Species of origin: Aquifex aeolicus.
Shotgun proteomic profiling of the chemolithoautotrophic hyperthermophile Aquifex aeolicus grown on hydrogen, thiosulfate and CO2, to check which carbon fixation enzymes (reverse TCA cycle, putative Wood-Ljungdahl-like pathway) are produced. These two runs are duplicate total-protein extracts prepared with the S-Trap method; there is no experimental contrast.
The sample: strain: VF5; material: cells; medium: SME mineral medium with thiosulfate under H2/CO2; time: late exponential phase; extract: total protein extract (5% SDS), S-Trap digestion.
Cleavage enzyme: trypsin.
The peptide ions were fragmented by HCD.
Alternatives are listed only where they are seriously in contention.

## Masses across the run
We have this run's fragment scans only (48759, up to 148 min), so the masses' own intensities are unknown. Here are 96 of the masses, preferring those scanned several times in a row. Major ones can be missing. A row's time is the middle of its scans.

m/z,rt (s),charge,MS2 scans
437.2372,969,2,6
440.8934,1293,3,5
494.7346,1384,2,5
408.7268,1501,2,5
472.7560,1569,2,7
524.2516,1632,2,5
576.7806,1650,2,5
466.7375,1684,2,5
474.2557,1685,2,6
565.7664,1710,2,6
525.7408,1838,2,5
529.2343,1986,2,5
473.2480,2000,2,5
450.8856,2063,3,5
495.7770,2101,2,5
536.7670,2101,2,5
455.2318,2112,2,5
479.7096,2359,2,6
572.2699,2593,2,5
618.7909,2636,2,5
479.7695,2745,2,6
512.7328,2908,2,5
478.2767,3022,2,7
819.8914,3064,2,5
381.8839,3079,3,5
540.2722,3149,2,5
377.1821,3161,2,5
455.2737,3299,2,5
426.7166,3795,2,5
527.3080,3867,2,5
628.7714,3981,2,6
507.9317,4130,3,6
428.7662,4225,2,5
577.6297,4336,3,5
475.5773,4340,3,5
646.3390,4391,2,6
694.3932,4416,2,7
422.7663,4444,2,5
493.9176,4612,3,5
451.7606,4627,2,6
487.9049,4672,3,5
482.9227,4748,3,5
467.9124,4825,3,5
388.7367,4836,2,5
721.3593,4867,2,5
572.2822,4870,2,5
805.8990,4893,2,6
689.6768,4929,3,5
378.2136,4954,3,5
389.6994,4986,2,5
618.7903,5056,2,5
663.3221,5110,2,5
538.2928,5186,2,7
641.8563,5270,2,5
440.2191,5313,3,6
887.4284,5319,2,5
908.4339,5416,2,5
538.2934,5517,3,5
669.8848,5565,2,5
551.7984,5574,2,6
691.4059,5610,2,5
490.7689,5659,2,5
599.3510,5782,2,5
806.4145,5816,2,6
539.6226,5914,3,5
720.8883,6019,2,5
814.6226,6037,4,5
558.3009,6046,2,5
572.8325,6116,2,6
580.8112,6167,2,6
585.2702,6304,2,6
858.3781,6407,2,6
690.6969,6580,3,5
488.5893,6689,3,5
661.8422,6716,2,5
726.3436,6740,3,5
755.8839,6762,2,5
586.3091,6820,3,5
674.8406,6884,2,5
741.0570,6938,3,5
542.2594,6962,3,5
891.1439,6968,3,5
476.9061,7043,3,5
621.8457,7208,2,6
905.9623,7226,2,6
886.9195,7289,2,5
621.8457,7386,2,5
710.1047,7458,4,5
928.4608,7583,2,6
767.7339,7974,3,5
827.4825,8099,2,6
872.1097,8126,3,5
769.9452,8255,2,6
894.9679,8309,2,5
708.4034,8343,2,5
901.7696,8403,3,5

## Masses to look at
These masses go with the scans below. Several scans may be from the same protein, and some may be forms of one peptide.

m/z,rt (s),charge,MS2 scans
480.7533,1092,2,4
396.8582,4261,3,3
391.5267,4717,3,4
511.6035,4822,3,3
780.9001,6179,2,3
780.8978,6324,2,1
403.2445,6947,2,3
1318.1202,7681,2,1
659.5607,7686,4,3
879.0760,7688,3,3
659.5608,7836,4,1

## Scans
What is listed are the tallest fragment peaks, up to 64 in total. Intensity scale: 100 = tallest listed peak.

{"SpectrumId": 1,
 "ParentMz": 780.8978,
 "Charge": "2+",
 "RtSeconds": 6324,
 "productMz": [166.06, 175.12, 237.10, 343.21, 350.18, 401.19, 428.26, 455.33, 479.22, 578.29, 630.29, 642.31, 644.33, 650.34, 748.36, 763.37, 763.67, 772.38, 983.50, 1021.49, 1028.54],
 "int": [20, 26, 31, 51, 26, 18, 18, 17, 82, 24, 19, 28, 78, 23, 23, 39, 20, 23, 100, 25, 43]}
Fragment ions:
ion	m/z
y6	644.33
y9 +PEL	983.50
b1 +(fo)-H	166.06
b2 +A	237.10
b3 +L	350.18
b4 +E	479.22
b5 +V	578.29
precursor-NH3²⁺	772.38
Rank 1: (fo)-HALEVPELPPSTDK - probable

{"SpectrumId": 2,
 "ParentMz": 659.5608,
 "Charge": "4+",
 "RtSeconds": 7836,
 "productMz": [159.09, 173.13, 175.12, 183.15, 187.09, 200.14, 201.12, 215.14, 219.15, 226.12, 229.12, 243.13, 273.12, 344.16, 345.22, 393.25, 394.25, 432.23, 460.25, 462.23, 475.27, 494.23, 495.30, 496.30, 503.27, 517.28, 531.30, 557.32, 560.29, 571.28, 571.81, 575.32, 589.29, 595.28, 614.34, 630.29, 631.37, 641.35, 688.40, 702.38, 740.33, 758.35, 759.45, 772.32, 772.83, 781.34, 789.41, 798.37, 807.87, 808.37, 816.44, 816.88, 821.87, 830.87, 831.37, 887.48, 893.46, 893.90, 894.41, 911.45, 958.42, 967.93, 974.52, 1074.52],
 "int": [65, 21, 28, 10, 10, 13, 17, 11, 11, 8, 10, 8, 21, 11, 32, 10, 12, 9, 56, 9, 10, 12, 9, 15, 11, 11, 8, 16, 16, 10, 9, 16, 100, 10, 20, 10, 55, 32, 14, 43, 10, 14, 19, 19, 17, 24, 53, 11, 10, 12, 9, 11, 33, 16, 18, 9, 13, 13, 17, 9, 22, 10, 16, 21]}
Fragment ions:
ion	m/z
y1 +R	175.12
y3 +AV	345.22
y4 +D	460.25
y5 +E	589.29
y6 +L	702.38
y7 +S	789.41
b4	494.23
b5 +T	595.28
b6 +Y	758.35
b13²⁺	781.34
b14²⁺ +V	830.87
y5-H2O	571.28
b6-H2O	740.33
b13-NH3²⁺	772.83
b14-H2O²⁺	821.87
b16-H2O²⁺	958.42
a2	200.14
internal SL-CO	173.13
internal SL	201.12
internal IE-CO	215.14
internal IE	243.13
Imm-W	159.09
b14²⁺ isotope	831.37
Rank 1: NIEHTYPYFHDGSVWSLEDAVR - confident

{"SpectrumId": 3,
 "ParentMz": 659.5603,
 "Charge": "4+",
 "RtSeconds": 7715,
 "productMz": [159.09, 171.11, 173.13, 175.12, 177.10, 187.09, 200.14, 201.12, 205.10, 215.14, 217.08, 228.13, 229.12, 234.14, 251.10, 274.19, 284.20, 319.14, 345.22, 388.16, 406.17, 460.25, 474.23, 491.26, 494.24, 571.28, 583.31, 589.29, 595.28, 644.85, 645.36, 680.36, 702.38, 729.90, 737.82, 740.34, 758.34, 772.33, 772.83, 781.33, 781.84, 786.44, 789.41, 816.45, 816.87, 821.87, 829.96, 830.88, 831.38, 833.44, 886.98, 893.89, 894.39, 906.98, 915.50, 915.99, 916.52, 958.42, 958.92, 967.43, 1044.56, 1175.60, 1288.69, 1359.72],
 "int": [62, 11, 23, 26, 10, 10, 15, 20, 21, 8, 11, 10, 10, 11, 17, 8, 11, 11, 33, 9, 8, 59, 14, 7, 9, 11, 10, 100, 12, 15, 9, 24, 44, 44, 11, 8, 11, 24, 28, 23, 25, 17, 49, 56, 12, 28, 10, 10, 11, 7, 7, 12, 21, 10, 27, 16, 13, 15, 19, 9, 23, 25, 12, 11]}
Same precursor as scan 2, but 2 min earlier. Shared peaks include scan 2's b13²⁺, b14²⁺, y1, y3, y4, y5, y6 and y7.
Fragment ions:
ion	m/z
y1 +R	175.12
y2 +V	274.19
y3 +A	345.22
y4 +D	460.25
y5 +E	589.29
y6 +L	702.38
y7 +S	789.41
b2 +NI	228.13
b4 +EH	494.24
b5 +T	595.28
b6 +Y	758.34
b12²⁺	737.82
b13²⁺ +S	781.33
b14²⁺ +V	830.88
b16²⁺ +WS	967.43
y5-H2O	571.28
b6-H2O	740.34
b13-H2O²⁺	772.33
b13-NH3²⁺	772.83
b14-H2O²⁺	821.87
b16-H2O²⁺	958.42
b16-NH3²⁺	958.92
a2	200.14
internal AV	171.11
internal SL-CO	173.13
internal SL	201.12
Imm-W	159.09
b13²⁺ isotope	781.84
b14²⁺ isotope	831.38
Rank 1: NIEHTYPYFHDGSVWSLEDAVR - confident

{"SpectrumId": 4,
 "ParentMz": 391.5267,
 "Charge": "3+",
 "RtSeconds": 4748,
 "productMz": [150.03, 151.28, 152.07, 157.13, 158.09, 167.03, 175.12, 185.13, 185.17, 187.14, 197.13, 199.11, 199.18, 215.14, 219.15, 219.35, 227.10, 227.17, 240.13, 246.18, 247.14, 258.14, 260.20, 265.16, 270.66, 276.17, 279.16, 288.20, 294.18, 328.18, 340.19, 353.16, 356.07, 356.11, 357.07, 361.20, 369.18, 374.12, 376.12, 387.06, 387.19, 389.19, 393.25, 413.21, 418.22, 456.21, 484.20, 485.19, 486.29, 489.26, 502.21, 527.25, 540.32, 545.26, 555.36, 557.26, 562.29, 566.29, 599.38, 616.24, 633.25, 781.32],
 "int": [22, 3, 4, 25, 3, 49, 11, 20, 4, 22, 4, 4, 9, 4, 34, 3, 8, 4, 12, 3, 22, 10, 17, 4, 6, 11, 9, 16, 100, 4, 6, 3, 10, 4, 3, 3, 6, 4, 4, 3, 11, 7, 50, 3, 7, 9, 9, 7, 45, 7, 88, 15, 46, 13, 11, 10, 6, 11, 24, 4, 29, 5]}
Fragment ions:
ion	m/z
y2 +FK	294.18
y3 +V	393.25
y3²⁺	197.13
y4 +F	540.32
y4²⁺	270.66
b2 +KE	258.14
b3 +E	387.19
b4 +D	502.21
b5 +M	633.25
y2-H2O	276.17
b2-H2O	240.13
b3-H2O	369.18
b4-H2O	484.20
b4-NH3	485.19
internal FV-CO	219.15
internal FV	247.14
internal EED-H2O	356.11
internal EED	374.12
Rank 1: KEEDMFVFK - confident

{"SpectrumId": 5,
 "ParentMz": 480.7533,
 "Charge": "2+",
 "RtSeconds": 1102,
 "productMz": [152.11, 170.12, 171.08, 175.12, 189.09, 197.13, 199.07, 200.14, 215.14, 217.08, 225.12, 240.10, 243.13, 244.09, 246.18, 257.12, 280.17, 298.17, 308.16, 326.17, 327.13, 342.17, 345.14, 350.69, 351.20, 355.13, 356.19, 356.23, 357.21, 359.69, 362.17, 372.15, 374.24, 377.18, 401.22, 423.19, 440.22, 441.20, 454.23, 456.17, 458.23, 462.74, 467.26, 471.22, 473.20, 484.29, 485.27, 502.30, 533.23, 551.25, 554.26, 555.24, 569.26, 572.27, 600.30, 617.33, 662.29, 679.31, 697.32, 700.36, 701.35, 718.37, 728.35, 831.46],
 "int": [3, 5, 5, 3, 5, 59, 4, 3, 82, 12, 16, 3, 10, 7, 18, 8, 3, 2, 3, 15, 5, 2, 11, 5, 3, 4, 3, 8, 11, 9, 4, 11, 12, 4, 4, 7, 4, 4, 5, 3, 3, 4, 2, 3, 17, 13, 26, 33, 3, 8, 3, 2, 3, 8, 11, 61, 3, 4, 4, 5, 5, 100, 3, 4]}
Fragment ions:
ion	m/z
y2 +VK	246.18
y3 +Q	374.24
y4 +Q	502.30
y5 +D	617.33
y6 +T	718.37
y6²⁺	359.69
y7 +L	831.46
b2 +EL	243.13
y3-H2O	356.23
y3-NH3	357.21
y4-H2O	484.29
y4-NH3	485.27
y5-NH3	600.30
y6-H2O	700.36
y6-H2O²⁺	350.69
b2-H2O	225.12
b3-H2O	326.17
b4-H2O	441.20
b6-H2O	697.32
a2	215.14
internal TD-CO	189.09
internal TD-H2O	199.07
internal TD	217.08
internal DQ	244.09
internal QQ	257.12
internal TDQ-H2O	327.13
internal TDQ	345.14
internal QQV	356.19
internal DQQ	372.15
internal LTDQ	458.23
internal DQQV	471.22
internal TDQQ	473.20
Rank 1: ELTDQQVK - confident

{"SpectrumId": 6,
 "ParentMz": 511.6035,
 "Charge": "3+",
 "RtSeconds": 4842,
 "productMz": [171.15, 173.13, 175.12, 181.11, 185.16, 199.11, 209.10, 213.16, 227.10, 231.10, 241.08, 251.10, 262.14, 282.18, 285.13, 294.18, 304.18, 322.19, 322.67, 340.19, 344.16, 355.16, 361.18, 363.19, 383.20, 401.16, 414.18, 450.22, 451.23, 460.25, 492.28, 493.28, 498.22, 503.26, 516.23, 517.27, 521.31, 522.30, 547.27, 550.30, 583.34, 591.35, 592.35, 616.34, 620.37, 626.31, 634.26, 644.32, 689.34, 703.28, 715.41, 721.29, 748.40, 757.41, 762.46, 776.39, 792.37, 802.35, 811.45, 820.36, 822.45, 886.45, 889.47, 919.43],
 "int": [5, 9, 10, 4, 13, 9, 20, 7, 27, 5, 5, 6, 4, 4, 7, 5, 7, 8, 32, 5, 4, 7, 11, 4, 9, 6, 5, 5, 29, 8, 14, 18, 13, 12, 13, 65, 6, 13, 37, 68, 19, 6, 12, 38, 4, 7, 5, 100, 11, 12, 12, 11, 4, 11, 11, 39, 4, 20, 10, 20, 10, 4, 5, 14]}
Against scan 1, this peptide measures about 27.99 Da lighter. Recurring here: that scan's y6. Moved by the same mass: that scan's b2 to 209.10, b3 to 322.19, b4 to 451.23, b5 to 550.30.
Fragment ions:
ion	m/z
y2 +DK	262.14
y3 +T	363.19
y4 +S	450.22
y5 +P	547.27
y6 +P	644.32
y6²⁺	322.67
y7 +L	757.41
y8 +E	886.45
b2 +HA	209.10
b3 +L	322.19
b4 +E	451.23
b5 +V	550.30
b7 +PE	776.39
b8 +L	889.47
y6-H2O	626.31
b3-H2O	304.18
a2	181.11
a5	522.30
a7	748.40
internal PE-CO	199.11
internal PE	227.10
internal PEL	340.19
internal PSTD	401.16
internal PPSTD	498.22
Rank 1: HALEVPELPPSTDK - confident

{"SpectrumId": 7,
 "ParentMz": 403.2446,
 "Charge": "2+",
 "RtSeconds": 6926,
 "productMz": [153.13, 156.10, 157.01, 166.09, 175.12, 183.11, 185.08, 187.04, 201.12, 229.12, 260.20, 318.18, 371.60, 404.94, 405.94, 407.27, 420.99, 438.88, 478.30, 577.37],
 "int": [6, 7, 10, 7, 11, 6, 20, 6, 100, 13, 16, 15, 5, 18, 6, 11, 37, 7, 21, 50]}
Fragment ions:
ion	m/z
y2 +LK	260.20
y3 +F	407.27
y4 +A	478.30
y5 +V	577.37
b2 +DI	229.12
a2	201.12
internal VAF	318.18
Rank 1: DIVAFLK - confident

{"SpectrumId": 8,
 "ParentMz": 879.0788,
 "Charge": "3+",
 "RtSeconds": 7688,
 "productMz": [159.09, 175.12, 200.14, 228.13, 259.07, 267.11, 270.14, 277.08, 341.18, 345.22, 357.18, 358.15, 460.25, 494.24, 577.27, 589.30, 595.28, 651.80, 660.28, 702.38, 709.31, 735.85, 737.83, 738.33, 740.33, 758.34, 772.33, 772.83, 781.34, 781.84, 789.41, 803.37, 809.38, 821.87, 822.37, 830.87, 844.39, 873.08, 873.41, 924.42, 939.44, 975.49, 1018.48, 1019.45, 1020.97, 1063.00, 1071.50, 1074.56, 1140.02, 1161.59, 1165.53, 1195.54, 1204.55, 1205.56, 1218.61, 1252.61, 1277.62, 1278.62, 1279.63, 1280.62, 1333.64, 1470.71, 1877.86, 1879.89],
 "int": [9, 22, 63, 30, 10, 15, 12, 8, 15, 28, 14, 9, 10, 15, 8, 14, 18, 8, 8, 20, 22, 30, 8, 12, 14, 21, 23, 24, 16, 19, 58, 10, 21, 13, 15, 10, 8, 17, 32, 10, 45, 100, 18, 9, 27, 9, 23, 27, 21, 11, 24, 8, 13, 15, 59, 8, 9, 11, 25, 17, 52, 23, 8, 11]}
The same neutral mass as scan 2, in a different charge state, but 2 min earlier. The peaks in common include that scan's b13²⁺, b14²⁺, y1, y3, y4, y5, y6 and y7.
Fragment ions:
ion	m/z
y1 +R	175.12
y3 +AV	345.22
y4 +D	460.25
y5 +E	589.30
y6 +L	702.38
y7 +S	789.41
y8 +W	975.49
y9 +V	1074.56
y10 +S	1161.59
y11 +G	1218.61
y12 +D	1333.64
y13 +H	1470.71
y13²⁺	735.85
y14²⁺ +F	809.38
y16²⁺ +PY	939.44
y17²⁺ +Y	1020.97
y18²⁺ +T	1071.50
y19²⁺ +H	1140.02
y20²⁺ +E	1204.55
y20³⁺	803.37
b2 +NI	228.13
b3 +E	357.18
b4 +H	494.24
b5 +T	595.28
b6 +Y	758.34
b9 +PYF	1165.53
b10²⁺ +H	651.80
b11²⁺ +D	709.31
b12²⁺ +G	737.83
b13²⁺ +S	781.34
b14²⁺ +V	830.87
y18-NH3²⁺	1063.00
y20-H2O²⁺	1195.54
b5-H2O	577.27
b6-H2O	740.33
b13-H2O²⁺	772.33
b13-NH3²⁺	772.83
b14-H2O²⁺	821.87
a2	200.14
precursor-H2O³⁺	873.08
precursor-NH3³⁺	873.41
internal EH	267.11
internal PYFHD	660.28
Imm-W	159.09
b12²⁺ isotope	738.33
b13²⁺ isotope	781.84
b14-H2O²⁺ isotope	822.37
Rank 1: NIEHTYPYFHDGSVWSLEDAVR - confident

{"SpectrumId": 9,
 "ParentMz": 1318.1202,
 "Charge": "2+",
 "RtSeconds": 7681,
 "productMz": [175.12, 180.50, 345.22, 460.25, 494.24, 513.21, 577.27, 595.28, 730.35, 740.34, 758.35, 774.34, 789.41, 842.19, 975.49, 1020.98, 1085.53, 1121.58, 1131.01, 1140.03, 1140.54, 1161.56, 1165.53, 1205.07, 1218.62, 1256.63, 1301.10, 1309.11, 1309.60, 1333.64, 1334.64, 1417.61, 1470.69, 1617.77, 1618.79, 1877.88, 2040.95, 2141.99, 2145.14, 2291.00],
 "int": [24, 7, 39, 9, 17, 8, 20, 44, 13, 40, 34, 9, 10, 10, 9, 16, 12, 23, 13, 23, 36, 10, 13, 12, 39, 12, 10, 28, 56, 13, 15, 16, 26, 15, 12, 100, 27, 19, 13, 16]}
The same neutral mass as scan 8, in a different charge state and at about the same time. Shared peaks include scan 8's y4, y7, y8, y11, y12, y13, y17²⁺ and y19²⁺.
Fragment ions:
ion	m/z
y1 +R	175.12
y3 +AV	345.22
y4 +D	460.25
y7 +SLE	789.41
y8 +W	975.49
y11 +GSV	1218.62
y12 +D	1333.64
y13 +H	1470.69
y14 +F	1617.77
y16 +PY	1877.88
y17 +Y	2040.95
y17²⁺	1020.98
y18 +T	2141.99
y19²⁺ +H	1140.03
b4	494.24
b5 +T	595.28
b6 +Y	758.35
b9 +PYF	1165.53
b11 +HD	1417.61
b19	2291.00
y19-H2O²⁺	1131.01
b5-H2O	577.27
b6-H2O	740.34
a6	730.35
precursor-H2O²⁺	1309.11
precursor-NH3²⁺	1309.60
y19²⁺ isotope	1140.54
y12 isotope	1334.64
Rank 1: NIEHTYPYFHDGSVWSLEDAVR - confident

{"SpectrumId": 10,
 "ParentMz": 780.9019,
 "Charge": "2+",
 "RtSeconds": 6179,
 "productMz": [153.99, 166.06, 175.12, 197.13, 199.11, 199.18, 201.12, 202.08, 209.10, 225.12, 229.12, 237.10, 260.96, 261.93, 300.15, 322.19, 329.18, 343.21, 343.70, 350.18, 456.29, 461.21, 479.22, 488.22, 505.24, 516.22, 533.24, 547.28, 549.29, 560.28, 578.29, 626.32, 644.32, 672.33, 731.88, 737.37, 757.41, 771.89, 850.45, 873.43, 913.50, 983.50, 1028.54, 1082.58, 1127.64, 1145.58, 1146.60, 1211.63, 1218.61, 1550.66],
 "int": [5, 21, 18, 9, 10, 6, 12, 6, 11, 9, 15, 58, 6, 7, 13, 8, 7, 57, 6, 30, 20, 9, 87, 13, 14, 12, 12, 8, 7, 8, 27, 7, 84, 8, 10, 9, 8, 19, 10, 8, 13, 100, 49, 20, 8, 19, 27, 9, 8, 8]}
Same precursor as scan 1, but 2 min earlier. The peaks in common include scan 1's b1, b2, b3, b4, b5, y6 and y9.
Fragment ions:
ion	m/z
y5	547.28
y6 +P	644.32
y7 +L	757.41
y9 +PE	983.50
y10 +V	1082.58
y11 +E	1211.63
b1 +(fo)-H	166.06
b2 +A	237.10
b3 +L	350.18
b4 +E	479.22
b5 +V	578.29
y6-H2O	626.32
b4-H2O	461.21
b5-H2O	560.28
a2	209.10
a3	322.19
precursor-H2O²⁺	771.89
internal VP	197.13
internal EV-CO	201.12
internal EV	229.12
Rank 1: (fo)-HALEVPELPPSTDK - probable

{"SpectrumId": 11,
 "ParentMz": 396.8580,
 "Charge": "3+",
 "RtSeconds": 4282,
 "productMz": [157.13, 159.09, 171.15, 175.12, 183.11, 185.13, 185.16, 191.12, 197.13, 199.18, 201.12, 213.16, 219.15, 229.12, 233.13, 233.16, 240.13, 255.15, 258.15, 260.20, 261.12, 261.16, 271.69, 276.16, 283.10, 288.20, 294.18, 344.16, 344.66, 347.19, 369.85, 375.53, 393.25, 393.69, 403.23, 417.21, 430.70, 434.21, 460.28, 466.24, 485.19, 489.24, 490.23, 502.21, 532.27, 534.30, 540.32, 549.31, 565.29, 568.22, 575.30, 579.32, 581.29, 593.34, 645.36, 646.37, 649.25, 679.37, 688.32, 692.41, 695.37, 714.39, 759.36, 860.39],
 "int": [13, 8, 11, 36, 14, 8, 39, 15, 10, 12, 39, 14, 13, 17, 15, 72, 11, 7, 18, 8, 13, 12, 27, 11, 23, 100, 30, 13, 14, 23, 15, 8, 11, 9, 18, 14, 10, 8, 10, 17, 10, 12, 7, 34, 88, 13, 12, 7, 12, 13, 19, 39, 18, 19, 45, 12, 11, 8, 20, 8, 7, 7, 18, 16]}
Compared with scan 4, this peptide measures about 15.99 Da heavier. Shared peaks include scan 4's b2, b4, y2, y3, y3²⁺ and y4. Shifted by that mass: that scan's b5 to 649.25.
Fragment ions:
ion	m/z
y2 +FK	294.18
y3 +V	393.25
y3²⁺	197.13
y4 +F	540.32
b2 +KE	258.15
b4 +ED	502.21
b5 +M(ox)	649.25
b2-H2O	240.13
b4-NH3	485.19
precursor-CH4SO³⁺	375.53
Rank 1: KEEDM(ox)FVFK - probable

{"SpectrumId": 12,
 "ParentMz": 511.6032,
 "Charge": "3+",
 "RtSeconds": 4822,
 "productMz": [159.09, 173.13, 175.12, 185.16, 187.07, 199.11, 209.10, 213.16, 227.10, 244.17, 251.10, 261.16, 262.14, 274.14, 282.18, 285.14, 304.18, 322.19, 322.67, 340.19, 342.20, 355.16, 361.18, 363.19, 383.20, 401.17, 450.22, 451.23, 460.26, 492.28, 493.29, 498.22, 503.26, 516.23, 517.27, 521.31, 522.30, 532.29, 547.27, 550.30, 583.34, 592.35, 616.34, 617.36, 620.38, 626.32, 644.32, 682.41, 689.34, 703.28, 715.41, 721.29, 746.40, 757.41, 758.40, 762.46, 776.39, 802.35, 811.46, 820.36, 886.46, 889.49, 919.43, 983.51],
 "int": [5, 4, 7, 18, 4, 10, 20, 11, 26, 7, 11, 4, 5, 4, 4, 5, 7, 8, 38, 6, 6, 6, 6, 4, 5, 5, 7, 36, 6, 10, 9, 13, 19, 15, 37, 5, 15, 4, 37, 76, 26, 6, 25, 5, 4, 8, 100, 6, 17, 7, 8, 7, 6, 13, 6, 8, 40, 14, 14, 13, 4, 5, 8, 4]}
The same precursor as scan 6 and at about the same time. Shared peaks include scan 6's y2, y3, y4, y5, y6, y6²⁺, y7 and y8.
Fragment ions:
ion	m/z
y2 +DK	262.14
y3 +T	363.19
y4 +S	450.22
y5 +P	547.27
y5²⁺	274.14
y6 +P	644.32
y6²⁺	322.67
y7 +L	757.41
y8 +E	886.46
y9 +P	983.51
b2 +HA	209.10
b3 +L	322.19
b4 +E	451.23
b5 +V	550.30
b7 +PE	776.39
b8 +L	889.49
y6-H2O	626.32
b3-H2O	304.18
b5-H2O	532.29
a5	522.30
internal PE-CO	199.11
internal PE	227.10
internal PEL	340.19
internal LEV	342.20
internal PSTD	401.17
internal PPSTD	498.22
Rank 1: HALEVPELPPSTDK - confident

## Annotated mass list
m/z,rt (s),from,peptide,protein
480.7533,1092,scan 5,ELTDQQVK,cpx
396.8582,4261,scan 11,KEEDM(ox)FVFK,cpx
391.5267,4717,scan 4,KEEDMFVFK,cpx
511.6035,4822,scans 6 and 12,HALEVPELPPSTDK,cpx
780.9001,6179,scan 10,(fo)-HALEVPELPPSTDK,cpx
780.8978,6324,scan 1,(fo)-HALEVPELPPSTDK,cpx
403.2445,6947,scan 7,DIVAFLK,cpx
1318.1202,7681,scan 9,NIEHTYPYFHDGSVWSLEDAVR,cpx
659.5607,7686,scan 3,NIEHTYPYFHDGSVWSLEDAVR,cpx
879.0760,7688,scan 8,NIEHTYPYFHDGSVWSLEDAVR,cpx
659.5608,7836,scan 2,NIEHTYPYFHDGSVWSLEDAVR,cpx

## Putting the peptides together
- Scans 1, 2, 3, 4, 5, 6, 7, 8, 9, 10, 11 and 12: 5 peptides of Cytochrome c peroxidase (cpx, O66533). These scans cover residues 268-276, 282-303, 313-327 and 336-349 of its 355 residues.